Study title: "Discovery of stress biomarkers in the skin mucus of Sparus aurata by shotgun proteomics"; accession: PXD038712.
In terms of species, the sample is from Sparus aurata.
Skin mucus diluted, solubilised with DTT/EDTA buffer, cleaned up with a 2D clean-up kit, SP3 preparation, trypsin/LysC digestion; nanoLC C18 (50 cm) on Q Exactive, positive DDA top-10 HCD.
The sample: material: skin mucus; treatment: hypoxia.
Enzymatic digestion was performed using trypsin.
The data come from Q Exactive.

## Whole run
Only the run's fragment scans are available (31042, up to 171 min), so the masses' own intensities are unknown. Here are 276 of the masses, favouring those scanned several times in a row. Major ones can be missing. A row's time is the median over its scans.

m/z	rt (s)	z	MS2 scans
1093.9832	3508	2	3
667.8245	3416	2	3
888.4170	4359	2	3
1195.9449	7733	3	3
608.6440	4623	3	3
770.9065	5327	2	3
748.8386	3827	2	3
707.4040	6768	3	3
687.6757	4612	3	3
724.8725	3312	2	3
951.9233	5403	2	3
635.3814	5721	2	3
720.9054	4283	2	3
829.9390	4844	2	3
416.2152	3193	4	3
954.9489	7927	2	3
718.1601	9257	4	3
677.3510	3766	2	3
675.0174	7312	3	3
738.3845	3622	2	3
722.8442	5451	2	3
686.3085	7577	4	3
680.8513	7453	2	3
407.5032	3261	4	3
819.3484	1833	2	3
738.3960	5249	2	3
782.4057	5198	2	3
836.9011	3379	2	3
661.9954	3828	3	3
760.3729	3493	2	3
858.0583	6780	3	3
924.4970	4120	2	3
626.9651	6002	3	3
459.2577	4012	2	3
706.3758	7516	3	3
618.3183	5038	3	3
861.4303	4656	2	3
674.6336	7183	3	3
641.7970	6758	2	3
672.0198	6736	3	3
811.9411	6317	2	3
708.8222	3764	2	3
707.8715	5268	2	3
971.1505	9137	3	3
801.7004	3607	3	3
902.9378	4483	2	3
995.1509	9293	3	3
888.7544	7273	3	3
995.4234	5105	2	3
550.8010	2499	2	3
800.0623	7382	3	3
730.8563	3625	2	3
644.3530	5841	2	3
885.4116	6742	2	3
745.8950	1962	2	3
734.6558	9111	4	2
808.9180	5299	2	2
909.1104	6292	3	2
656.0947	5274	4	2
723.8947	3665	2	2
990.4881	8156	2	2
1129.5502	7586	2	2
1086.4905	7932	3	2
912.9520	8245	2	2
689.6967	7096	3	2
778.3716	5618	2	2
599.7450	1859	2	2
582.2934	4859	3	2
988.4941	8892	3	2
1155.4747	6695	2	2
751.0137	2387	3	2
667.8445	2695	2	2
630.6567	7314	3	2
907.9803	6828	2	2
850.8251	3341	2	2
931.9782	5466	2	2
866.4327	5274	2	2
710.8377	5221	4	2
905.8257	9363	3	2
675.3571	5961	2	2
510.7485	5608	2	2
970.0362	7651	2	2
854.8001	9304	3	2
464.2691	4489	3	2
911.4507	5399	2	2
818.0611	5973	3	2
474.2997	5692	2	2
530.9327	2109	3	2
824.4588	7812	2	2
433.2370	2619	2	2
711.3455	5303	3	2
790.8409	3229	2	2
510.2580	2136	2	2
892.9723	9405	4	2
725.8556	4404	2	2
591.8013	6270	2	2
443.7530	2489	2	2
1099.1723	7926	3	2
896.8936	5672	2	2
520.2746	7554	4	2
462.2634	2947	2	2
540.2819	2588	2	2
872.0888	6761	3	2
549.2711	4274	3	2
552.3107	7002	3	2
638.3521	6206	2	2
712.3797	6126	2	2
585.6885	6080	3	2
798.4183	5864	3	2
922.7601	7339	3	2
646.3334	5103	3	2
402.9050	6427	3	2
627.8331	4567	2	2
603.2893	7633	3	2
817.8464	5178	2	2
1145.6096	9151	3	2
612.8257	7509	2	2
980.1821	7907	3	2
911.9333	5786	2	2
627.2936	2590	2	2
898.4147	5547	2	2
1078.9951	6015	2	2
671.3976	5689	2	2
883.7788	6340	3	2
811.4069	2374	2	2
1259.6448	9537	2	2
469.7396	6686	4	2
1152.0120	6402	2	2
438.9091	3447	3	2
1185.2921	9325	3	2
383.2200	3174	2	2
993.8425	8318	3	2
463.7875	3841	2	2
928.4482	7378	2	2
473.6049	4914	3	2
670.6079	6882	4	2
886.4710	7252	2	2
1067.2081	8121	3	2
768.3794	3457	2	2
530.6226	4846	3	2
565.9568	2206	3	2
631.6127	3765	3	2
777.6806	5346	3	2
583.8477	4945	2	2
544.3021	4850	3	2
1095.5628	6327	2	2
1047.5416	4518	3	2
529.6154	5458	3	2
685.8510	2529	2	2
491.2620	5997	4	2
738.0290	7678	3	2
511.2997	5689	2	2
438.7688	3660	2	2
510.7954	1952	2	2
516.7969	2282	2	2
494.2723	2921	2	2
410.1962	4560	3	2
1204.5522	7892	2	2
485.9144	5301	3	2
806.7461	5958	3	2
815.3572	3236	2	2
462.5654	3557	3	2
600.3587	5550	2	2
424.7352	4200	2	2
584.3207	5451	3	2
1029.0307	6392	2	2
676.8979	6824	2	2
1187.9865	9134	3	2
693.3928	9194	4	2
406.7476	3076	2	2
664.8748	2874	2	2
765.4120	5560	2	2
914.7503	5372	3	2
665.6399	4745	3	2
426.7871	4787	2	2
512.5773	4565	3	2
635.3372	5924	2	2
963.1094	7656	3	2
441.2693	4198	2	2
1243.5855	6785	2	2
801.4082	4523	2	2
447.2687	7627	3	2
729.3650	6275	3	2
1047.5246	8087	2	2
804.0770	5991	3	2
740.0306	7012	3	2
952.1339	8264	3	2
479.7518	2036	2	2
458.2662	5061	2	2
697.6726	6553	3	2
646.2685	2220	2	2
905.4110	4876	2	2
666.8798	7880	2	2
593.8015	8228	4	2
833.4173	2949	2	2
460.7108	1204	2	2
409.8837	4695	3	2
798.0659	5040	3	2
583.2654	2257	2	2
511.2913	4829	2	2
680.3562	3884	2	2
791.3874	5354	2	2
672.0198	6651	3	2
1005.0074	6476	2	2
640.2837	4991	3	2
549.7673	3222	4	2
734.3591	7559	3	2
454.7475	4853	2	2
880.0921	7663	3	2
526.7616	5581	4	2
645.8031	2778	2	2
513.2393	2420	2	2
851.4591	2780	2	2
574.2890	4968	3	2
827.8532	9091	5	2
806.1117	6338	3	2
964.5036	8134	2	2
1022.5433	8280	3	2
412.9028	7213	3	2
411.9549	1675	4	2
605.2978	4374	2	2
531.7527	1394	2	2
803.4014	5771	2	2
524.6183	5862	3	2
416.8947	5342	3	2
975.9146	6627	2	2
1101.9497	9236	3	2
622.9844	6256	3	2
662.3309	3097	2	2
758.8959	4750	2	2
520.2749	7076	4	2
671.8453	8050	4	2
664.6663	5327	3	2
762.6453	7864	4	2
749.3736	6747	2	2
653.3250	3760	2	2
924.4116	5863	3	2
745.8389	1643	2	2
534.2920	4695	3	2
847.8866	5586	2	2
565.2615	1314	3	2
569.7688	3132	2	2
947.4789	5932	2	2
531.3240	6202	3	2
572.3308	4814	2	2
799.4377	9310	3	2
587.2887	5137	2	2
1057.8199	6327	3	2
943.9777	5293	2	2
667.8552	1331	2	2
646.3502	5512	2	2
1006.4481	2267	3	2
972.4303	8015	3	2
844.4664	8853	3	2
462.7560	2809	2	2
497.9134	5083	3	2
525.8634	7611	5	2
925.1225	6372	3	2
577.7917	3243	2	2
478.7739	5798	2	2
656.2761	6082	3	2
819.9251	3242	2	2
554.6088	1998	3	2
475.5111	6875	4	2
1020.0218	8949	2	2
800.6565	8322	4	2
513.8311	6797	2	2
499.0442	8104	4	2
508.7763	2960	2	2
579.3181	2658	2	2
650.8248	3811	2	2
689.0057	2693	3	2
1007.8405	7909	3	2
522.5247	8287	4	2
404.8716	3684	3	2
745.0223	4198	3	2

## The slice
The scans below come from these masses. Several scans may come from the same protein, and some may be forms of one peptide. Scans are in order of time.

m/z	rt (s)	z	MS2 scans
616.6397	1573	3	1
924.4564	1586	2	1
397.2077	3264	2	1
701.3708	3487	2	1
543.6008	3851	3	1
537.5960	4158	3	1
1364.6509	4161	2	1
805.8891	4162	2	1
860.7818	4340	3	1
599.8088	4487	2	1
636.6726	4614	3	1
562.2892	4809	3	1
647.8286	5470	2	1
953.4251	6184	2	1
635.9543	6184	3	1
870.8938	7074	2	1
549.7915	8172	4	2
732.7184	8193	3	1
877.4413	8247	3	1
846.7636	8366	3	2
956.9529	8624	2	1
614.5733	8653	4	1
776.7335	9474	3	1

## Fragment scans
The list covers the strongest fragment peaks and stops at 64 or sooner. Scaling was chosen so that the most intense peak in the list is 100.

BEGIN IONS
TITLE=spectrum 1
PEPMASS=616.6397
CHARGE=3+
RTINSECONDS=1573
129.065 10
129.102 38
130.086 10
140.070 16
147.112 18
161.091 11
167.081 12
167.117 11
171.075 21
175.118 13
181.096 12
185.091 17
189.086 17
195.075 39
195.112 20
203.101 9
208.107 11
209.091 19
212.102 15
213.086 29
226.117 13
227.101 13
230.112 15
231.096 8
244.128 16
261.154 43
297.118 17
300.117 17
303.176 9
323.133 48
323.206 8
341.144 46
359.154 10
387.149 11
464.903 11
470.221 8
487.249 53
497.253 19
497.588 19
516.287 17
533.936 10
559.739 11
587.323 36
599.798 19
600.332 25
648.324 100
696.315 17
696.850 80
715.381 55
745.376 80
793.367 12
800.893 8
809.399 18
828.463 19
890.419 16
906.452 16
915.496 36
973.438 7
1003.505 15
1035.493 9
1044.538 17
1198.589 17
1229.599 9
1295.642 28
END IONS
Peak labels: 147.112 -> y_1 +K, 261.154 -> y_2 +N, 487.249 -> y_4 +PE, 244.128 -> y_4^2, 600.332 -> y_5 +L, 973.438 -> y_8 +EED, 1198.589 -> y_10 +PK, 599.798 -> y_10^2, 1295.642 -> y_11 +P, 648.324 -> y_11^2, 696.850 -> y_12^2 +P, 745.376 -> y_13^2 +P, 497.253 -> y_13^3, 809.399 -> y_14^2 +Q, 231.096 -> b_2 +ET, 359.154 -> b_3 +Q, 129.102 -> y_1-H2O, 130.086 -> y_1-NH3, 470.221 -> y_4-NH3, 800.893 -> y_14-NH3^2, 213.086 -> b_2-H2O, 341.144 -> b_3-H2O, 203.101 -> a_2, 167.117 -> internal PP-CO, 195.112 -> internal PP, 209.091 -> internal PE-H2O, 212.102 -> internal TQ-H2O, 226.117 -> internal QP, 227.101 -> internal PE, 230.112 -> internal TQ, 323.206 -> internal PPK, 696.315 -> internal PPKEED, 497.588 -> y_13^3 13C
Suggested sequence: ETQPPPPKEEDLPENK (confidence 99%)
Source protein: Stress-induced-phosphoprotein 1 (STIP1, A0A671U2K8)
Probably co-isolated: STESLQANVQR (2+), giving 175.118 -> y_1, 189.086 -> b_2, 303.176 -> y_2, 516.287 -> y_4, 587.323 -> y_5, 715.381 -> y_6, 828.463 -> y_7, 915.496 -> y_8, 1044.538 -> y_9

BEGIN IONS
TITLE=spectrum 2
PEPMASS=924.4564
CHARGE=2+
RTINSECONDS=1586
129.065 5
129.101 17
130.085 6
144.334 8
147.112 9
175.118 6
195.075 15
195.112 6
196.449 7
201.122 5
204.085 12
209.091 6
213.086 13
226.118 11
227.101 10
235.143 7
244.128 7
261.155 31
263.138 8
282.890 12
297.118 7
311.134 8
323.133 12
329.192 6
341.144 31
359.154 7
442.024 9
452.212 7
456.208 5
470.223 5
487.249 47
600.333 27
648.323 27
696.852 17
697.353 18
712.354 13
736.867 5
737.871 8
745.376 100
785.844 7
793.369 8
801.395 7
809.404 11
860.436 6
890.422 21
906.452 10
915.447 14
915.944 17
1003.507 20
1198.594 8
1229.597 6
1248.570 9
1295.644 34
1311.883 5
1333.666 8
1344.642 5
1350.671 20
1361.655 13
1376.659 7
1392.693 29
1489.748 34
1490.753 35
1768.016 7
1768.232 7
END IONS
The same neutral mass as scan 1, at another charge and at about the same time. Recurring here: that scan's y_4, y_5, y_10, y_11, y_11^2, y_12^2, y_13^2 and y_14^2.
Peak labels: 147.112 -> y_1 +K, 261.155 -> y_2 +N, 487.249 -> y_4 +PE, 600.333 -> y_5 +L, 1198.594 -> y_10, 1295.644 -> y_11 +P, 648.323 -> y_11^2, 1392.693 -> y_12 +P, 696.852 -> y_12^2, 1489.748 -> y_13 +P, 745.376 -> y_13^2, 809.404 -> y_14^2 +Q, 359.154 -> b_3 +ETQ, 456.208 -> b_4 +P, 1248.570 -> b_11, 1361.655 -> b_12 +L, 129.101 -> y_1-H2O, 130.085 -> y_1-NH3, 244.128 -> y_2-NH3, 470.223 -> y_4-NH3, 697.353 -> y_6-H2O, 736.867 -> y_13-NH3^2, 213.086 -> b_2-H2O, 341.144 -> b_3-H2O, 1333.666 -> a_12, 915.447 -> parent-H2O^2, 915.944 -> parent-NH3^2, 195.112 -> internal PP, 209.091 -> internal PE-H2O, 226.118 -> internal QP, 227.101 -> internal PE, 712.354 -> internal PKEEDL, 1490.753 -> y_13 13C
Suggested sequence: ETQPPPPKEEDLPENK (confidence 99%)
Source protein: Stress-induced-phosphoprotein 1 (STIP1, A0A671U2K8)

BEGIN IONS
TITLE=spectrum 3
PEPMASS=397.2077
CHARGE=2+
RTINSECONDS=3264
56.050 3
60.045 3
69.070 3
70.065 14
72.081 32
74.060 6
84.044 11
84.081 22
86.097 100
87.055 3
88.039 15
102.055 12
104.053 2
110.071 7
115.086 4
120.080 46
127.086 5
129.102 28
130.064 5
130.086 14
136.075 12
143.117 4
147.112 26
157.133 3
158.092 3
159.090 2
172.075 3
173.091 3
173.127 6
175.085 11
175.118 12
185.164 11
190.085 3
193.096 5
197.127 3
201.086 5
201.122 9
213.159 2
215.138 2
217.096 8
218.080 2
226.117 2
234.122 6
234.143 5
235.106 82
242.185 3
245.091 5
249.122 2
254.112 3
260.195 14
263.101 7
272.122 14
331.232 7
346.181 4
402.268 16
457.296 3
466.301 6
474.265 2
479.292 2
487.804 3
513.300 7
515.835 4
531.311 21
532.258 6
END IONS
Peak labels: 147.112 -> y_1 +K, 260.195 -> y_2 +L, 331.232 -> y_3 +A, 402.268 -> y_4 +A, 531.311 -> y_5 +E, 263.101 -> b_2 +DF, 129.102 -> y_1-H2O, 130.086 -> y_1-NH3, 242.185 -> y_2-H2O, 513.300 -> y_5-H2O, 245.091 -> b_2-H2O, 88.039 -> a_1, 235.106 -> a_2, 173.091 -> internal EA-CO, 201.086 -> internal EA, 254.112 -> internal EAA-H2O, 272.122 -> internal EAA, 84.044 -> Imm-E-H2O, 84.081 -> Imm-K-NH3, 86.097 -> Imm-L/I, 102.055 -> Imm-E, 120.080 -> Imm-F
Suggested sequence: DFEAALK (confidence 99%)
Source protein: Stress-induced-phosphoprotein 1 (STIP1, A0A671U2K8)

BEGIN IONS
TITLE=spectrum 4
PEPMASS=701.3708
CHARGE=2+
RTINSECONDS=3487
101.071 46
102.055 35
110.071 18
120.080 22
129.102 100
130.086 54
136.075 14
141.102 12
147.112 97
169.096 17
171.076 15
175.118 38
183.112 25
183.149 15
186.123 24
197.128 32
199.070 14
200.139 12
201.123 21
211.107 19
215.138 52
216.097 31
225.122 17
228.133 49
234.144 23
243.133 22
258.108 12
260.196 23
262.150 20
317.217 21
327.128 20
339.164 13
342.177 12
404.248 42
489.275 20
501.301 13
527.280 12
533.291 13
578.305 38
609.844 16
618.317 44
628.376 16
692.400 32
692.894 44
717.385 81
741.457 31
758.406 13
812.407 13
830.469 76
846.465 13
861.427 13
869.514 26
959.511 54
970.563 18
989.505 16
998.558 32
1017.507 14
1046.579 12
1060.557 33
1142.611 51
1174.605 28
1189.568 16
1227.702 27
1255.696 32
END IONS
Peak labels: 175.118 -> y_1 +R, 262.150 -> y_2 +S, 489.275 -> y_4 +QV, 618.317 -> y_5 +E, 717.385 -> y_6 +V, 830.469 -> y_7 +I, 959.511 -> y_8 +E, 1060.557 -> y_9 +T, 1174.605 -> y_10 +N, 228.133 -> b_2 +LN, 342.177 -> b_3 +N, 211.107 -> b_2-NH3, 200.139 -> a_2, 101.071 -> Imm-Q, 102.055 -> Imm-E
Suggested sequence: LNNTEIVEQVSR (confidence 99%)
Source protein: Tyrosine-protein kinase (BTK, A0A671X8D5)

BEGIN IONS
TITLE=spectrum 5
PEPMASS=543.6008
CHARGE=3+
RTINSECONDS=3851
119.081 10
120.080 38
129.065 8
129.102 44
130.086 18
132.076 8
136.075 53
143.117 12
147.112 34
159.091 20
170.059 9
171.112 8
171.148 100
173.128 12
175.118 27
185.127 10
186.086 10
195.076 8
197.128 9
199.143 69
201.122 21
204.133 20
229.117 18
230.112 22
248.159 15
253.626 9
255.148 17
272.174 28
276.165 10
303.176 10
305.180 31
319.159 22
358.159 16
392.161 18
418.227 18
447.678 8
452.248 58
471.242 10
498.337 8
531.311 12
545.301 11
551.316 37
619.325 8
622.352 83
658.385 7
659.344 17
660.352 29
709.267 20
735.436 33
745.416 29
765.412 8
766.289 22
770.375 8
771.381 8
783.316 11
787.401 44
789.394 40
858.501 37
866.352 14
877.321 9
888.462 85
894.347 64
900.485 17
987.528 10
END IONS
Peak labels: 147.112 -> y_1 +K, 248.159 -> y_2 +T, 305.180 -> y_3 +G, 452.248 -> y_4 +F, 551.316 -> y_5 +V, 622.352 -> y_6 +A, 735.436 -> y_7 +I, 709.267 -> b_5, 766.289 -> b_6 +G, 894.347 -> b_7 +Q, 447.678 -> b_7^2, 129.102 -> y_1-H2O, 130.086 -> y_1-NH3, 877.321 -> b_7-NH3, 866.352 -> a_7, 120.080 -> Imm-F, 136.075 -> Imm-Y
Suggested sequence: NC[+57.0215]RYDGQIAVFGTK (confidence 99%)
Source protein: E1 ubiquitin-activating enzyme (uba1, A0A671UQN0)

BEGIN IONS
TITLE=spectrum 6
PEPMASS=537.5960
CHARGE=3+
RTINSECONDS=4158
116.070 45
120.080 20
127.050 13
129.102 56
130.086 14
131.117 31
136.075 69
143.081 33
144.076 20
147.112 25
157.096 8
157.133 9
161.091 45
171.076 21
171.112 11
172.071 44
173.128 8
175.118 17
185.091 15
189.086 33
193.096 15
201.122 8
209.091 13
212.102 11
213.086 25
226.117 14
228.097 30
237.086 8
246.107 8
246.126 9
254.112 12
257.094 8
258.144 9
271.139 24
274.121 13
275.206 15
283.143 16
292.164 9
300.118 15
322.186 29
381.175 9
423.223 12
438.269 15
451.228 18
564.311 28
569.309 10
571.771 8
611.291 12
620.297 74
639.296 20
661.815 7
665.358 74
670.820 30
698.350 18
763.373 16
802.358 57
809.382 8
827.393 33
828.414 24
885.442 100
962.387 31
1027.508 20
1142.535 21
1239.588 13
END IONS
Peak labels: 147.112 -> y_1 +K, 275.206 -> y_2 +K, 438.269 -> y_3 +Y, 569.309 -> y_4 +M, 698.350 -> y_5 +E, 827.393 -> y_6 +E, 1027.508 -> y_8 +SI, 1142.535 -> y_9 +D, 571.771 -> y_9^2, 1239.588 -> y_10 +P, 620.297 -> y_10^2, 670.820 -> y_11^2 +T, 172.071 -> b_2 +NG, 271.139 -> b_3 +V, 129.102 -> y_1-H2O, 130.086 -> y_1-NH3, 809.382 -> y_6-H2O, 611.291 -> y_10-H2O^2, 661.815 -> y_11-H2O^2, 254.112 -> b_3-NH3, 451.228 -> b_5-H2O, 144.076 -> a_2, 258.144 -> internal GVT, 300.118 -> internal PDS, 136.075 -> Imm-Y
Suggested sequence: NGVTPDSIEEMYKK (confidence 60%); or NGVTPDTVEEMYKK (confidence 35%)
Source protein: Large ribosomal subunit protein uL18 (RPL5, A0A671V307), if the peptide is right
Probably co-isolated: LC[+57.0215]YTDFEK (2+), giving 274.121 -> b_2, 423.223 -> y_3, 639.296 -> y_5, 802.358 -> y_6, 962.387 -> y_7

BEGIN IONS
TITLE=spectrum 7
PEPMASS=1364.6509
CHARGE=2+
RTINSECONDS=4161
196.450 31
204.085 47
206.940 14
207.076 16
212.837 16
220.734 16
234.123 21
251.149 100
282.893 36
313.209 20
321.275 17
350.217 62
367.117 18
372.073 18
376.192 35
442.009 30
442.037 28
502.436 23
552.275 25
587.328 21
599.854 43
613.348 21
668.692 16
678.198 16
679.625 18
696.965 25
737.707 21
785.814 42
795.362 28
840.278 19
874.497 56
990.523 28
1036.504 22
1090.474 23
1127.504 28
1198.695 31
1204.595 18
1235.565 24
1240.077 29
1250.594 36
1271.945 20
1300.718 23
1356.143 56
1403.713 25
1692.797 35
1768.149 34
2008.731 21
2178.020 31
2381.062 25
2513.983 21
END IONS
Peak labels: 874.497 -> y_7, 1692.797 -> y_15, 251.149 -> b_2 +IH, 350.217 -> b_3 +V, 552.275 -> b_5 +SD, 795.362 -> b_7 +QD, 1036.504 -> b_9 +LQ, 613.348 -> y_5-H2O, 1356.143 -> parent-NH3^2
Suggested sequence: IHVSDQDLQNSNSSVDDSRLEELK (confidence 90%)
Source protein: E1 ubiquitin-activating enzyme (uba1, A0A671UQN0)

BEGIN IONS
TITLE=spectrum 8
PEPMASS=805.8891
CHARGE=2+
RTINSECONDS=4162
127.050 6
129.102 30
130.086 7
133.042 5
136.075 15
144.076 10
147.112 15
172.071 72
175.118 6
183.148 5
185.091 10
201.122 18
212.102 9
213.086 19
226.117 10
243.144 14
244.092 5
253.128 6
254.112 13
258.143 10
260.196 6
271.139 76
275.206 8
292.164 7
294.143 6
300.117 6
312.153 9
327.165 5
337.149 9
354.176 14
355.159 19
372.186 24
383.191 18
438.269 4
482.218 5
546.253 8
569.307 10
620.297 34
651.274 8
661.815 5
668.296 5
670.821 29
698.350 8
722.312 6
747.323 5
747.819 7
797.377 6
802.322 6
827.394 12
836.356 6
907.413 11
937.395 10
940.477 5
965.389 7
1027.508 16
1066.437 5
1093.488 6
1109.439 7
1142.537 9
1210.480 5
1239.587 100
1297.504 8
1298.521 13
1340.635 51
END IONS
Peak labels: 147.112 -> y_1 +K, 275.206 -> y_2 +K, 438.269 -> y_3 +Y, 569.307 -> y_4 +M, 698.350 -> y_5 +E, 827.394 -> y_6 +E, 940.477 -> y_7 +I, 1027.508 -> y_8 +S, 1142.537 -> y_9 +D, 1239.587 -> y_10 +P, 620.297 -> y_10^2, 1340.635 -> y_11 +T, 670.821 -> y_11^2, 172.071 -> b_2 +NG, 271.139 -> b_3 +V, 372.186 -> b_4 +T, 129.102 -> y_1-H2O, 130.086 -> y_1-NH3, 661.815 -> y_11-H2O^2, 253.128 -> b_3-H2O, 254.112 -> b_3-NH3, 354.176 -> b_4-H2O, 355.159 -> b_4-NH3, 144.076 -> a_2, 243.144 -> a_3, 797.377 -> parent-NH3^2, 201.122 -> internal VT, 258.143 -> internal GVT, 292.164 -> internal YK, 300.117 -> internal PDS, 136.075 -> Imm-Y
Suggested sequence: NGVTPDSIEEMYKK (confidence 90%); or NGVTPDTVEEMYKK (confidence 5%)
Source protein: Large ribosomal subunit protein uL18 (RPL5, A0A671V307)
Probably co-isolated: DPVSTSC[+57.0215]GHWFC[+57.0215]R (2+), giving 175.118 -> y_1, 213.086 -> b_2, 312.153 -> b_3, 482.218 -> y_3, 668.296 -> y_4, 1109.439 -> y_8, 1210.480 -> y_9

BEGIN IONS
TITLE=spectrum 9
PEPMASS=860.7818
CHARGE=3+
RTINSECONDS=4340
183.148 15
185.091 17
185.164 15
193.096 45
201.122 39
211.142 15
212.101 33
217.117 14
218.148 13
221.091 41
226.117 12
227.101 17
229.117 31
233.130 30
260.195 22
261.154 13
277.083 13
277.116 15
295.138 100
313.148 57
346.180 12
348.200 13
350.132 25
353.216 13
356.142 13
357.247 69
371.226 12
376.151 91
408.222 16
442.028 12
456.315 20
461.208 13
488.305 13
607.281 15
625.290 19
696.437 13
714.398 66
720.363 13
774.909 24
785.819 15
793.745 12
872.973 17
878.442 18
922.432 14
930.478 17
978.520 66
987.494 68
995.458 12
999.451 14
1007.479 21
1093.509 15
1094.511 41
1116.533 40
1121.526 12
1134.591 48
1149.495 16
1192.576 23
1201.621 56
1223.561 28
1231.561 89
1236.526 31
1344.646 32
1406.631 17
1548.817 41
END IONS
Peak labels: no ion series assigned
Suggested sequence: unidentified

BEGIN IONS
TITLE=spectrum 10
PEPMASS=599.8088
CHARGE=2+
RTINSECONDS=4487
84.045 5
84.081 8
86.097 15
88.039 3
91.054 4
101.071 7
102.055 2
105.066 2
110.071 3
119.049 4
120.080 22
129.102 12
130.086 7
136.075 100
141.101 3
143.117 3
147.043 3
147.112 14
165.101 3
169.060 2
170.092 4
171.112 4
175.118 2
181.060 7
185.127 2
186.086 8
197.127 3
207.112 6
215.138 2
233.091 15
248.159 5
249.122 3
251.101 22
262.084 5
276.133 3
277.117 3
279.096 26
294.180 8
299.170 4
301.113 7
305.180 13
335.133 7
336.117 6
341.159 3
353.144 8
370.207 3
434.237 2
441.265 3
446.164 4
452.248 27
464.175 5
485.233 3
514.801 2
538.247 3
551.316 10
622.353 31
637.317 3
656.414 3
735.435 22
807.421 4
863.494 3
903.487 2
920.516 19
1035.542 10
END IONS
Compared with scan 5, this peptide measures about 430.18 Da lighter. Shared peaks include that scan's y_1, y_2, y_3, y_4, y_5, y_6 and y_7. Shifted by that mass: scan 5's b_5 to 279.096 (b_2 here), b_6 to 336.117 (b_3 here), b_7 to 464.175 (b_4 here).
Peak labels: 147.112 -> y_1 +K, 248.159 -> y_2 +T, 305.180 -> y_3 +G, 452.248 -> y_4 +F, 551.316 -> y_5 +V, 622.353 -> y_6 +A, 735.435 -> y_7 +I, 863.494 -> y_8 +Q, 920.516 -> y_9 +G, 1035.542 -> y_10 +D, 279.096 -> b_2 +YD, 336.117 -> b_3 +G, 464.175 -> b_4 +Q, 129.102 -> y_1-H2O, 130.086 -> y_1-NH3, 434.237 -> y_4-H2O, 903.487 -> y_9-NH3, 446.164 -> b_4-H2O, 251.101 -> a_2, 143.117 -> internal AV-CO, 171.112 -> internal AV, 185.127 -> internal IA, 186.086 -> internal GQ, 299.170 -> internal GQI, 301.113 -> internal DGQ, 370.207 -> internal GQIA, 84.045 -> Imm-Q-NH3, 84.081 -> Imm-K-NH3, 86.097 -> Imm-L/I, 88.039 -> Imm-D, 101.071 -> Imm-Q, 120.080 -> Imm-F, 136.075 -> Imm-Y
Suggested sequence: YDGQIAVFGTK (confidence 99%)
Source protein: E1 ubiquitin-activating enzyme (uba1, A0A671UQN0)

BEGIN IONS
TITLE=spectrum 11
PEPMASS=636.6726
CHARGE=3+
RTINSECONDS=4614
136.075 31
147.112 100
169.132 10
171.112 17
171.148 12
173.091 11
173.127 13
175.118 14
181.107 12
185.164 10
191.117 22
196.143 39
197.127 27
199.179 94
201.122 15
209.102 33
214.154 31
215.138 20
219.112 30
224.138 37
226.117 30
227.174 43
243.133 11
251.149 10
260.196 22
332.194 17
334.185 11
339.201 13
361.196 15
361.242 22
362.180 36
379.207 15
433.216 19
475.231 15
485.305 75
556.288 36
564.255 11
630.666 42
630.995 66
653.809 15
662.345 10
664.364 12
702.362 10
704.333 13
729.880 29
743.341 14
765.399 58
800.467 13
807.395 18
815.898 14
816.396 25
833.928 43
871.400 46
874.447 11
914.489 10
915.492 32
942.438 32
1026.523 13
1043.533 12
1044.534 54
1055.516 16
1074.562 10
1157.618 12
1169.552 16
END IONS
Peak labels: 147.112 -> y_1 +K, 260.196 -> y_2 +I, 361.242 -> y_3 +T, 702.362 -> y_6 +PED, 664.364 -> y_11^2, 729.880 -> y_12^2 +M, 765.399 -> y_13^2 +A, 833.928 -> y_14^2 +H, 556.288 -> y_14^3, 379.207 -> b_3 +QLH, 224.138 -> b_2-H2O, 361.196 -> b_3-H2O, 362.180 -> b_3-NH3, 433.216 -> b_4-NH3, 564.255 -> b_5-NH3, 662.345 -> b_6-H2O, 815.898 -> b_14-H2O^2, 816.396 -> b_14-NH3^2, 214.154 -> a_2, 630.666 -> parent-H2O^3, 630.995 -> parent-NH3^3
Suggested sequence: QLHAMVEQLRPEDTIK (confidence 99%)
Source protein: protein-serine/threonine phosphatase (SSH3, A0A671WYH6)

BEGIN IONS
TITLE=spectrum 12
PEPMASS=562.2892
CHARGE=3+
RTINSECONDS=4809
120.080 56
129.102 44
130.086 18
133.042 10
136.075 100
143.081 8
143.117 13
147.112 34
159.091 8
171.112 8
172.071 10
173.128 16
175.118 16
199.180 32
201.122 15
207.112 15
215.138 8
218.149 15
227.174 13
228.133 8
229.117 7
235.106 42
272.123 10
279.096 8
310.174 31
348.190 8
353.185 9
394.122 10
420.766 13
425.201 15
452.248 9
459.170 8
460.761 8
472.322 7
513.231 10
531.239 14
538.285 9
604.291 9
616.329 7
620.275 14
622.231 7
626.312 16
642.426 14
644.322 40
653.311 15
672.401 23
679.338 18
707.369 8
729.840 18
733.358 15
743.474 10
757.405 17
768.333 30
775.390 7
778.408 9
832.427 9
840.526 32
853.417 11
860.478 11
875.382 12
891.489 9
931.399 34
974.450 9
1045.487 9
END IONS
Peak labels: 147.112 -> y_1 +K, 218.149 -> y_2 +A, 452.248 -> y_4 +AY, 853.417 -> y_7 +C[+57.0215]QI, 235.106 -> b_2 +FS, 620.275 -> b_5 +NRD, 733.358 -> b_6 +I, 832.427 -> b_7 +V, 129.102 -> y_1-H2O, 130.086 -> y_1-NH3, 201.122 -> y_2-NH3, 974.450 -> b_8-H2O, 207.112 -> a_2, 348.190 -> internal IAY, 120.080 -> Imm-F, 133.042 -> Imm-C(cam), 136.075 -> Imm-Y
Suggested sequence: FSNRDIVC[+57.0215]QIAYAK (confidence 99%)
Source protein: Large ribosomal subunit protein uL18 (RPL5, A0A671V307)
Probably co-isolated: KEDGTLLYDDIDYK (3+), giving 310.174 -> y_2, 425.201 -> y_3, 531.239 -> b_5, 538.285 -> y_4, 644.322 -> b_6, 653.311 -> y_5, 757.405 -> b_7, 768.333 -> y_6, 931.399 -> y_7

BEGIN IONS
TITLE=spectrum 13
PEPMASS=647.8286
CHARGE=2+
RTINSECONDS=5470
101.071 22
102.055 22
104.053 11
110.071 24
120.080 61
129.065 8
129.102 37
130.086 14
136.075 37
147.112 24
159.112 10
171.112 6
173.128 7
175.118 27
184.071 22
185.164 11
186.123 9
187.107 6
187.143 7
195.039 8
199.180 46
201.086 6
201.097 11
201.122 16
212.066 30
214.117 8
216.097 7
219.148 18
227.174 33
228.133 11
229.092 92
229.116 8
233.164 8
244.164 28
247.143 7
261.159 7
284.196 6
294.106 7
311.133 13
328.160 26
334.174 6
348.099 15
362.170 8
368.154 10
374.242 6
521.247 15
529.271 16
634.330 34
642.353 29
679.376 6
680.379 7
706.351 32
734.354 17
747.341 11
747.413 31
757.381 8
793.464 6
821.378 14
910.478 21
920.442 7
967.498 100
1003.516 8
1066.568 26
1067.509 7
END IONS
Peak labels: 175.118 -> y_1 +R, 521.247 -> y_4 +NMT, 634.330 -> y_5 +L, 747.413 -> y_6 +I, 910.478 -> y_7 +Y, 967.498 -> y_8 +G, 1066.568 -> y_9 +V, 229.092 -> b_2 +NN, 328.160 -> b_3 +V, 212.066 -> b_2-NH3, 311.133 -> b_3-NH3, 368.154 -> b_4-NH3, 757.381 -> b_7-NH3, 201.097 -> a_2, 186.123 -> internal NV-CO, 199.180 -> internal IL-CO, 214.117 -> internal NV, 227.174 -> internal IL, 228.133 -> internal LN, 334.174 -> internal GYI, 104.053 -> Imm-M, 136.075 -> Imm-Y
Suggested sequence: NNVGYILNMTR (confidence 90%)
Source protein: protein-serine/threonine phosphatase (SSH3, A0A671WYH6)

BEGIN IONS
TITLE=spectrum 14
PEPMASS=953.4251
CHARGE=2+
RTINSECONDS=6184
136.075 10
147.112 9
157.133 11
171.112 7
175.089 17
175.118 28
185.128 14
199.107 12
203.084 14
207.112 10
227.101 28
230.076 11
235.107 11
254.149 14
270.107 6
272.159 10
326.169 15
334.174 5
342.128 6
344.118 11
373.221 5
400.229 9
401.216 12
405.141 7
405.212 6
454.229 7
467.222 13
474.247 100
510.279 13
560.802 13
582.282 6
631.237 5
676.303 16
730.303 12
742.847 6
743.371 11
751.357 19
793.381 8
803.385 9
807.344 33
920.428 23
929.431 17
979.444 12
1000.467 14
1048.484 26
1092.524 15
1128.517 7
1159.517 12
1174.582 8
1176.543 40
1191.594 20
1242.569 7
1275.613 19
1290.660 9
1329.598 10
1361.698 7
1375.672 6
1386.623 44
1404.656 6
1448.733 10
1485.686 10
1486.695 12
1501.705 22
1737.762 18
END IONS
Peak labels: 175.118 -> y_1 +R, 474.247 -> y_4 +PAM, 676.303 -> y_6 +SD, 807.344 -> y_7 +M, 920.428 -> y_8 +I, 1048.484 -> y_9 +Q, 1176.543 -> y_10 +Q, 1275.613 -> y_11 +V, 1404.656 -> y_12 +E, 1501.705 -> y_13 +P, 751.357 -> y_13^2, 203.084 -> b_2 +AM, 405.141 -> b_4 +SD, 631.237 -> b_6 +PE, 730.303 -> b_7 +V, 1159.517 -> y_10-NH3, 742.847 -> y_13-NH3^2, 175.089 -> a_2, 199.107 -> internal PE-CO, 227.101 -> internal PE, 326.169 -> internal PEV, 342.128 -> internal DPE, 454.229 -> internal PEVQ, 582.282 -> internal PEVQQ
Suggested sequence: AMSDPEVQQIMSDPAMR (confidence 99%)
Source protein: Stress-induced-phosphoprotein 1 (STIP1, A0A671U2K8)
Probably co-isolated: AISFVGSNQAGEYIYER (2+), giving 185.128 -> b_2, 272.159 -> b_3, 467.222 -> y_3, 743.371 -> y_5, 929.431 -> y_7, 1000.467 -> y_8, 1242.569 -> y_10, 1329.598 -> y_11, 1386.623 -> y_12, 1485.686 -> y_13

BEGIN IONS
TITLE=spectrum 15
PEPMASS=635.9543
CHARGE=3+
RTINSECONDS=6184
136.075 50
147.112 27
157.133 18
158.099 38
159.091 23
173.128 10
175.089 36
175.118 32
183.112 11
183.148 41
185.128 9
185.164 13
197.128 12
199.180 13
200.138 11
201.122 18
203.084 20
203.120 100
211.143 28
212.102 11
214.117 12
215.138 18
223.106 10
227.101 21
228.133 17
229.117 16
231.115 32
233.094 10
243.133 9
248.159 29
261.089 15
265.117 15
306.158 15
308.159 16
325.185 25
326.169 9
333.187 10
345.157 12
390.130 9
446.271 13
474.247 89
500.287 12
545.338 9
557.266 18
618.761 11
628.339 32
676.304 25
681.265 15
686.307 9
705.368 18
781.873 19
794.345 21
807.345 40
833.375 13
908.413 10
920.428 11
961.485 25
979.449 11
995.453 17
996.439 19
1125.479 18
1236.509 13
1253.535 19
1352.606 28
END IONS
The same neutral mass as scan 14, at another charge and at about the same time. Shared peaks include scan 14's b_2, y_1, y_4, y_6, y_7 and y_8.
Peak labels: 175.118 -> y_1 +R, 306.158 -> y_2 +M, 474.247 -> y_4 +PA, 676.304 -> y_6 +SD, 807.345 -> y_7 +M, 920.428 -> y_8 +I, 203.084 -> b_2 +AM, 175.089 -> a_2, 308.159 -> internal PEV-H2O, 326.169 -> internal PEV
Suggested sequence: AMSDPEVQQIMSDPAMR (confidence 90%)
Source protein: Stress-induced-phosphoprotein 1 (STIP1, A0A671U2K8)
Probably co-isolated: MVNPIVQEYFEHGDTK (3+), giving 147.112 -> y_1, 231.115 -> b_2, 248.159 -> y_2, 345.157 -> b_3, 557.266 -> y_5, 686.307 -> y_6, 833.375 -> y_7, 996.439 -> y_8, 1125.479 -> y_9, 1253.535 -> y_10, 1352.606 -> y_11

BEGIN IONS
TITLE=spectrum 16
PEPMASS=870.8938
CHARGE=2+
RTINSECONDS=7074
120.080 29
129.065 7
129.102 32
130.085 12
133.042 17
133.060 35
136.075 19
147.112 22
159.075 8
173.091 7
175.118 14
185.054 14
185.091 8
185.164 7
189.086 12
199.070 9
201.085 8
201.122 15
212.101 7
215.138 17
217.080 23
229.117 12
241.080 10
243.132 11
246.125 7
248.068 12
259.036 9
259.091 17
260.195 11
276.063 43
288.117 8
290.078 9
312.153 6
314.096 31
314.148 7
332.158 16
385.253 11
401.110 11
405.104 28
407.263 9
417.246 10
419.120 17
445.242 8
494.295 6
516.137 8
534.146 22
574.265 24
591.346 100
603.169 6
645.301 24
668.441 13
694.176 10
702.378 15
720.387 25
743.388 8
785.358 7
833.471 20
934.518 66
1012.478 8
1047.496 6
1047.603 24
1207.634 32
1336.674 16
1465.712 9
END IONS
Peak labels: 147.112 -> y_1 +K, 260.195 -> y_2 +I, 407.263 -> y_3 +F, 494.295 -> y_4 +S, 591.346 -> y_5 +P, 720.387 -> y_6 +E, 833.471 -> y_7 +L, 934.518 -> y_8 +T, 1047.603 -> y_9 +I, 1207.634 -> y_10 +C[+57.0215], 1336.674 -> y_11 +E, 1465.712 -> y_12 +E, 276.063 -> b_2 +DC[+57.0215], 405.104 -> b_3 +E, 534.146 -> b_4 +E, 694.176 -> b_5 +C[+57.0215], 129.102 -> y_1-H2O, 130.085 -> y_1-NH3, 702.378 -> y_6-H2O, 516.137 -> b_4-H2O, 248.068 -> a_2, 185.091 -> internal PS, 215.138 -> internal IT, 241.080 -> internal EE-H2O, 243.132 -> internal LE, 259.091 -> internal EE, 290.078 -> internal C[+57.0215]E, 314.148 -> internal PSF-H2O, 332.158 -> internal PSF, 401.110 -> internal C[+57.0215]EE-H2O, 419.120 -> internal C[+57.0215]EE, 445.242 -> internal PSFI, 120.080 -> Imm-F, 133.042 -> Imm-C(cam)
Suggested sequence: DC[+57.0215]EEC[+57.0215]ITLEPSFIK (confidence 99%)
Source protein: Stress-induced-phosphoprotein 1 (STIP1, A0A671U2K8)

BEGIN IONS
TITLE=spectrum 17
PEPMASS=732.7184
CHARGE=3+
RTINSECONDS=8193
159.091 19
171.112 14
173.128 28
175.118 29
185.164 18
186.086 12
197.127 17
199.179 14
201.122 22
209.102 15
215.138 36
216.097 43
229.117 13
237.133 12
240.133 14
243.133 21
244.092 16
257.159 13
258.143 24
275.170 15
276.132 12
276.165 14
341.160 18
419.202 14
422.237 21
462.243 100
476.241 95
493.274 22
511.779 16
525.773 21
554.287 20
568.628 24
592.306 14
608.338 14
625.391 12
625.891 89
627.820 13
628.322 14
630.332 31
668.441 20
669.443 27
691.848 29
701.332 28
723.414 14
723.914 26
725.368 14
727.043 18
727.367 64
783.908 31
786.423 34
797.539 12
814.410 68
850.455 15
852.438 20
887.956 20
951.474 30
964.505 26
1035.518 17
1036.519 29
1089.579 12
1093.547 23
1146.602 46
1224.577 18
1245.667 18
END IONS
Peak labels: 275.170 -> y_2 +QK, 422.237 -> y_3 +F, 493.274 -> y_4 +A, 630.332 -> y_5 +H, 1089.579 -> y_9, 1146.602 -> y_10 +G, 1245.667 -> y_11 +V, 419.202 -> b_3 +FDR, 701.332 -> b_6 +PGQ, 814.410 -> b_7 +L, 951.474 -> b_8 +H, 476.241 -> b_8^2, 525.773 -> b_9^2 +V, 554.287 -> b_10^2 +G, 627.820 -> b_11^2 +F, 691.848 -> b_12^2 +Q, 727.367 -> b_13^2 +A, 783.908 -> b_14^2 +I, 852.438 -> b_15^2 +H, 887.956 -> b_16^2 +A, 257.159 -> y_2-H2O, 258.143 -> y_2-NH3, 786.423 -> a_7, 727.043 -> parent-NH3^3, 186.086 -> internal GQ, 209.102 -> internal HA, 237.133 -> internal HV, 276.132 -> internal FQ, 628.322 -> b_11^2 13C
Suggested sequence: FDRPGQLHVGFQAIHAFQK (confidence 99%)
Source protein: E1 ubiquitin-activating enzyme (uba1, A0A671UQN0)

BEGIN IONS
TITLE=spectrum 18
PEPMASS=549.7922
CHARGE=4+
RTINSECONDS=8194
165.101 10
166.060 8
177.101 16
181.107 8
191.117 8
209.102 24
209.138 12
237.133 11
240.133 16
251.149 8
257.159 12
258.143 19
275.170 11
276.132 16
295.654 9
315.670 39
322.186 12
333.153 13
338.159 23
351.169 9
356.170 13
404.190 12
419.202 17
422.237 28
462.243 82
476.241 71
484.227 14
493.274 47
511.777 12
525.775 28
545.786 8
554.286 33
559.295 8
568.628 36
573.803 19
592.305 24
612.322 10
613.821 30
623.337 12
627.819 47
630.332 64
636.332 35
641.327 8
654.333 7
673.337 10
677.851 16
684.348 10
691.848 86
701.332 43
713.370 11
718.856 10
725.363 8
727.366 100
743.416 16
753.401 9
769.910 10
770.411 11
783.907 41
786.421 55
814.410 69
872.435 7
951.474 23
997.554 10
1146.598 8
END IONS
Same neutral mass as scan 17, in a different charge state and at about the same time. Recurring here: that scan's b_12^2, b_13^2, b_14^2, y_2, y_3, y_4, y_5 and y_10.
Peak labels: 275.170 -> y_2 +QK, 422.237 -> y_3 +F, 493.274 -> y_4 +A, 630.332 -> y_5 +H, 315.670 -> y_5^2, 743.416 -> y_6 +I, 1146.598 -> y_10, 573.803 -> y_10^2, 623.337 -> y_11^2 +V, 419.202 -> b_3 +FDR, 701.332 -> b_6 +PGQ, 351.169 -> b_6^2, 814.410 -> b_7 +L, 951.474 -> b_8 +H, 476.241 -> b_8^2, 525.775 -> b_9^2 +V, 554.286 -> b_10^2 +G, 627.819 -> b_11^2 +F, 691.848 -> b_12^2 +Q, 727.366 -> b_13^2 +A, 783.907 -> b_14^2 +I, 568.628 -> b_15^3 +H, 592.305 -> b_16^3 +A, 641.327 -> b_17^3 +F, 257.159 -> y_2-H2O, 258.143 -> y_2-NH3, 718.856 -> b_13-NH3^2, 673.337 -> a_6, 786.421 -> a_7, 181.107 -> internal HA-CO, 209.102 -> internal HA, 209.138 -> internal HV-CO, 237.133 -> internal HV, 251.149 -> internal LH, 276.132 -> internal FQ, 322.186 -> internal AIH, 333.153 -> internal GFQ, 356.170 -> internal HAF, 404.190 -> internal GFQA, 484.227 -> internal HAFQ
Suggested sequence: FDRPGQLHVGFQAIHAFQK (confidence 99%)
Source protein: E1 ubiquitin-activating enzyme (uba1, A0A671UQN0)

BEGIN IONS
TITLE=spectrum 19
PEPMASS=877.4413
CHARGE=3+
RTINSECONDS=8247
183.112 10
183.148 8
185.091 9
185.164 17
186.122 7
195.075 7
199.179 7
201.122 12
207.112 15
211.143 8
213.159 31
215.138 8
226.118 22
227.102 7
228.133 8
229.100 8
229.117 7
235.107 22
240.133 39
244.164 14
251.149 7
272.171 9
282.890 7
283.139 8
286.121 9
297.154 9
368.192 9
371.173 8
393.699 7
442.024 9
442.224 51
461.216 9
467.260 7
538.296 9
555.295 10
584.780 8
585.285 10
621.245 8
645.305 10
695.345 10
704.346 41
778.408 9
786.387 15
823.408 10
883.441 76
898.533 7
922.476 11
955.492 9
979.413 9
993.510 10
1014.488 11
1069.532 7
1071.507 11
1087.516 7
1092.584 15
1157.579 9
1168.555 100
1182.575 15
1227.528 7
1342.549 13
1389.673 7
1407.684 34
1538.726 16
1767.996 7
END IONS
Peak labels: 272.171 -> y_2 +PR, 786.387 -> y_7, 393.699 -> y_7^2, 883.441 -> y_8 +P, 442.224 -> y_8^2, 1014.488 -> y_9 +M, 1071.507 -> y_10 +G, 1168.555 -> y_11 +P, 584.780 -> y_11^2, 1538.726 -> y_15, 467.260 -> b_6, 538.296 -> b_7 +A, 993.510 -> b_12, 1092.584 -> b_13 +V, 226.118 -> internal PGA, 228.133 -> internal VAG, 240.133 -> internal AAP, 286.121 -> internal MPG, 297.154 -> internal QAP, 368.192 -> internal PGAAA, 371.173 -> internal AAPM, 555.295 -> internal PMVAGV, 585.285 -> y_11^2 13C
Suggested sequence: GLPGAAAPMVAGVPAAMPGMPPMSQAPR (confidence 90%)
Source protein: U1 small nuclear ribonucleoprotein A (SNRPA, A0A671VZQ4)

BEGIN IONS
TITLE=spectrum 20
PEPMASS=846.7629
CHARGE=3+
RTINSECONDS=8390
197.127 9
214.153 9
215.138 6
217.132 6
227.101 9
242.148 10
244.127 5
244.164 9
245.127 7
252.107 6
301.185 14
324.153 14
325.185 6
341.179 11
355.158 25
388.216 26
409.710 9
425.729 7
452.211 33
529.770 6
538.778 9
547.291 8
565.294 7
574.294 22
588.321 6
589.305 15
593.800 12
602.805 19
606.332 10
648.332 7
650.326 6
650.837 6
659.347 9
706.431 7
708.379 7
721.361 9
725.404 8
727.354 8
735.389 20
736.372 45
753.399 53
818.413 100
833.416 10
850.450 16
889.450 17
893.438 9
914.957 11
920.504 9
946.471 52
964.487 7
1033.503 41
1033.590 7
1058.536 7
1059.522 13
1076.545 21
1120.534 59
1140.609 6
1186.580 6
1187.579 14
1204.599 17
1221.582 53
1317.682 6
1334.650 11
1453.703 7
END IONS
Peak labels: 244.164 -> y_2 +PK, 301.185 -> y_3 +G, 388.216 -> y_4 +S, 574.294 -> y_5 +W, 721.361 -> y_6 +F, 818.413 -> y_7 +P, 409.710 -> y_7^2, 889.450 -> y_8 +A, 946.471 -> y_9 +G, 1033.503 -> y_10 +S, 1120.534 -> y_11 +S, 1221.582 -> y_12 +T, 893.438 -> y_17^2, 242.148 -> b_2 +QL, 606.332 -> b_5 +LHN, 753.399 -> b_6 +F, 850.450 -> b_7 +P, 425.729 -> b_7^2, 1076.545 -> b_9 +PE, 538.778 -> b_9^2, 1204.599 -> b_10 +Q, 602.805 -> b_10^2, 1317.682 -> b_11 +L, 659.347 -> b_11^2, 588.321 -> b_5-H2O, 589.305 -> b_5-NH3, 735.389 -> b_6-H2O, 736.372 -> b_6-NH3, 833.416 -> b_7-NH3, 1058.536 -> b_9-H2O, 1059.522 -> b_9-NH3, 529.770 -> b_9-H2O^2, 1187.579 -> b_10-NH3, 593.800 -> b_10-H2O^2, 650.837 -> b_11-NH3^2, 214.153 -> a_2, 725.404 -> a_6, 197.127 -> internal LT-H2O, 215.138 -> internal LT, 217.132 -> internal FP-CO, 227.101 -> internal PE, 245.127 -> internal FP, 252.107 -> internal HN, 324.153 -> internal PPE, 355.158 -> internal PEQ, 452.211 -> internal PPEQ, 565.294 -> internal PPEQL
Suggested sequence: QLLHNFPPEQLTSSGAPFWSGPK (confidence 99%)
Source protein: E1 ubiquitin-activating enzyme (uba1, A0A671UQN0)

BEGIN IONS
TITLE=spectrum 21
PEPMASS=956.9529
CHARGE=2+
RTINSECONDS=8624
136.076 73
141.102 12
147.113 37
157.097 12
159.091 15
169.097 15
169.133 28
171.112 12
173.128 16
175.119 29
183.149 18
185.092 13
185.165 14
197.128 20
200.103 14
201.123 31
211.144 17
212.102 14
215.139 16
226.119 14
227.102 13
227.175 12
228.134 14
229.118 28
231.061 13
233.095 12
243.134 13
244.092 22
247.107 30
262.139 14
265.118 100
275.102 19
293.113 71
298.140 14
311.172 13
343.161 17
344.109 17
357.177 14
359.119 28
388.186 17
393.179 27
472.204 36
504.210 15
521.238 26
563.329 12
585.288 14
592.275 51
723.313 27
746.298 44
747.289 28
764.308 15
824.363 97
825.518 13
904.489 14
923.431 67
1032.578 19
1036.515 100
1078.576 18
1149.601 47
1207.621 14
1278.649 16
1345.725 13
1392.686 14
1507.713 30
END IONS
Peak labels: 147.113 -> y_1 +K, 262.139 -> y_2 +D, 393.179 -> y_3 +M, 521.238 -> y_4 +Q, 592.275 -> y_5 +A, 723.313 -> y_6 +M, 824.363 -> y_7 +T, 923.431 -> y_8 +V, 1036.515 -> y_9 +L, 1149.601 -> y_10 +I, 1278.649 -> y_11 +E, 1507.713 -> y_13 +DN, 293.113 -> b_2 +EY, 764.308 -> b_6, 504.210 -> y_4-NH3, 275.102 -> b_2-H2O, 388.186 -> b_3-H2O, 746.298 -> b_6-H2O, 747.289 -> b_6-NH3, 265.118 -> a_2, 173.128 -> internal VT-CO, 200.103 -> internal AQ, 201.123 -> internal VT, 215.139 -> internal EI-CO, 227.175 -> internal IL, 229.118 -> internal ID, 233.095 -> internal TM, 243.134 -> internal EI, 244.092 -> internal NE, 343.161 -> internal IDN, 357.177 -> internal NEI, 359.119 -> internal DNE, 472.204 -> internal IDNE, 136.076 -> Imm-Y
Suggested sequence: EYIDNEILVTMAQMDK (confidence 99%)
Source protein: protein-serine/threonine phosphatase (SSH3, A0A671WYH6)

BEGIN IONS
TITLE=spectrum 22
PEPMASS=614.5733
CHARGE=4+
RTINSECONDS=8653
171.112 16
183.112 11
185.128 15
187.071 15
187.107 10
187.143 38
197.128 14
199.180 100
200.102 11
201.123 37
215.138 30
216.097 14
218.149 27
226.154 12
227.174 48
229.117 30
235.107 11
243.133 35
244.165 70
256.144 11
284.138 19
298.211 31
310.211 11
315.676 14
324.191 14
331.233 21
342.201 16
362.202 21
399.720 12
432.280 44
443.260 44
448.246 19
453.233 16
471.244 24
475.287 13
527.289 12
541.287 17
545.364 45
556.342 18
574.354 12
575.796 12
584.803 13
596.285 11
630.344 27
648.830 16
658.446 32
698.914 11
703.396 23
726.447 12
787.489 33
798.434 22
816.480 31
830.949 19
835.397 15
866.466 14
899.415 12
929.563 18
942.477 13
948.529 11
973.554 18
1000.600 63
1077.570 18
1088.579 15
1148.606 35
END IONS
Peak labels: 218.149 -> y_2 +AK, 331.233 -> y_3 +L, 432.280 -> y_4 +T, 545.364 -> y_5 +L, 658.446 -> y_6 +L, 787.489 -> y_7 +E, 973.554 -> y_9 +GE, 1088.579 -> y_10 +D, 630.344 -> b_5, 315.676 -> b_5^2, 798.434 -> b_7 +PA, 399.720 -> b_7^2, 448.246 -> b_8^2 +P, 541.287 -> b_9^2 +W, 584.803 -> b_10^2 +S, 648.830 -> b_11^2 +Q, 899.415 -> b_16^2, 201.123 -> y_2-NH3, 575.796 -> b_10-H2O^2
Suggested sequence: KHNHLPAPWSQADGEELLTLAK (confidence 99%)
Source protein: E1 ubiquitin-activating enzyme (uba1, A0A671UQN0)
Probably co-isolated: LIALLEVLSQK (2+), giving 227.174 -> b_2, 298.211 -> b_3, 362.202 -> y_3, 475.287 -> y_4, 574.354 -> y_5, 703.396 -> y_6, 816.480 -> y_7, 929.563 -> y_8, 1000.600 -> y_9

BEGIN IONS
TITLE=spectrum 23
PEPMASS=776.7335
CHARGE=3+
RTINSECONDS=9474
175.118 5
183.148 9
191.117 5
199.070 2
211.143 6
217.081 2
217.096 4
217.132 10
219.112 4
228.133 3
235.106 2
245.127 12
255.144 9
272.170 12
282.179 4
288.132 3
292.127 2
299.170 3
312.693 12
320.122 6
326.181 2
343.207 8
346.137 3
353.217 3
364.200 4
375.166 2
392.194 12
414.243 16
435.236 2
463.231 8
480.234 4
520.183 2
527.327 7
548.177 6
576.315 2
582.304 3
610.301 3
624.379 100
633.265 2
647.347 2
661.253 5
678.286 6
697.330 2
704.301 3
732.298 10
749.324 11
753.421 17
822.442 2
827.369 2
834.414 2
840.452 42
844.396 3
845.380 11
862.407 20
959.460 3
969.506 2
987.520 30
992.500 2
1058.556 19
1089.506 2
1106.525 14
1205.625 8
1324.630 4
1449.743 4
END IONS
Peak labels: 175.118 -> y_1 +R, 272.170 -> y_2 +P, 343.207 -> y_3 +A, 414.243 -> y_4 +A, 527.327 -> y_5 +I, 624.379 -> y_6 +P, 312.693 -> y_6^2, 753.421 -> y_7 +E, 840.452 -> y_8 +S, 987.520 -> y_9 +F, 1058.556 -> y_10 +A, 1205.625 -> y_11 +F, 1449.743 -> y_13 +PF, 320.122 -> b_3 +N[+0.9840]GF, 255.144 -> y_2-NH3, 326.181 -> y_3-NH3, 822.442 -> y_8-H2O, 969.506 -> y_9-H2O, 292.127 -> a_3, 183.148 -> internal LP-CO, 191.117 -> internal FA-CO, 199.070 -> internal SE-H2O, 211.143 -> internal LP, 217.081 -> internal SE, 217.096 -> internal FS-H2O, 217.132 -> internal PF-CO, 219.112 -> internal FA, 228.133 -> internal NL, 235.106 -> internal FS, 245.127 -> internal PF, 282.179 -> internal ALP, 299.170 -> internal NLA, 353.217 -> internal PIAA, 375.166 -> internal M[+15.9949]NL, 392.194 -> internal PFF, 463.231 -> internal PFFA, 610.301 -> internal PFFAF, 697.330 -> internal PFFAFS
Suggested sequence: N[+0.9840]GFM[+15.9949]NLALPFFAFSEPIAAPR selected as M+1 (confidence 70%); or NGFM[+15.9949]NLALPFFAFSEPIAAPR selected as M+2 (confidence 15%)
Source protein: E1 ubiquitin-activating enzyme (uba1, A0A671UQN0)

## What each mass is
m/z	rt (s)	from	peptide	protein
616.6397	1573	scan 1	ETQPPPPKEEDLPENK	STIP1
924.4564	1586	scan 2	ETQPPPPKEEDLPENK	STIP1
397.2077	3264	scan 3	DFEAALK	STIP1
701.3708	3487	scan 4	LNNTEIVEQVSR	BTK
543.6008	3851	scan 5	NC[+57.0215]RYDGQIAVFGTK	uba1
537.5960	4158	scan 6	NGVTPDSIEEMYKK (uncertain)	RPL5, if the peptide is right
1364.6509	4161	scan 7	IHVSDQDLQNSNSSVDDSRLEELK	uba1
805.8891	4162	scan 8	NGVTPDSIEEMYKK	RPL5
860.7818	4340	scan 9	unknown	-
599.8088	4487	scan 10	YDGQIAVFGTK	uba1
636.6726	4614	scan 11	QLHAMVEQLRPEDTIK	SSH3
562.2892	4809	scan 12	FSNRDIVC[+57.0215]QIAYAK	RPL5
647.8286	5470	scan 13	NNVGYILNMTR	SSH3
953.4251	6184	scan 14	AMSDPEVQQIMSDPAMR	STIP1
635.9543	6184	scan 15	AMSDPEVQQIMSDPAMR	STIP1
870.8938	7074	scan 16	DC[+57.0215]EEC[+57.0215]ITLEPSFIK	STIP1
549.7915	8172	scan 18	FDRPGQLHVGFQAIHAFQK	uba1
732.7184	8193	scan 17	FDRPGQLHVGFQAIHAFQK	uba1
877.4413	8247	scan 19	GLPGAAAPMVAGVPAAMPGMPPMSQAPR	SNRPA
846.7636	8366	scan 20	QLLHNFPPEQLTSSGAPFWSGPK	uba1
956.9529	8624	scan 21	EYIDNEILVTMAQMDK	SSH3
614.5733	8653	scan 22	KHNHLPAPWSQADGEELLTLAK	uba1
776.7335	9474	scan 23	N[+0.9840]GFM[+15.9949]NLALPFFAFSEPIAAPR selected as M+1 (uncertain)	uba1

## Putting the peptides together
- Scans 1, 2, 3, 14, 15 and 16: 4 peptides of Stress-induced-phosphoprotein 1 (STIP1, A0A671U2K8). These scans cover residues 234-249, 267-273, 443-456 and 516-532 of its 570 residues.
- Scans 5, 7, 10, 17, 18, 20, 22 and 23: 7 peptides of E1 ubiquitin-activating enzyme (uba1, A0A671UQN0). These scans cover residues 356-396, 482-495, 757-779, 840-863 and 956-976 of its 1090 residues.
- Scans 8 and 12: 2 peptides of Large ribosomal subunit protein uL18 (RPL5, A0A671V307). These scans cover residues 56-69 and 230-243 of its 298 residues. Scan 6 may belong here too.
- Scans 11, 13 and 21: 3 peptides of protein-serine/threonine phosphatase (SSH3, A0A671WYH6). These scans cover residues 75-90, 283-298 and 323-333 of its 521 residues.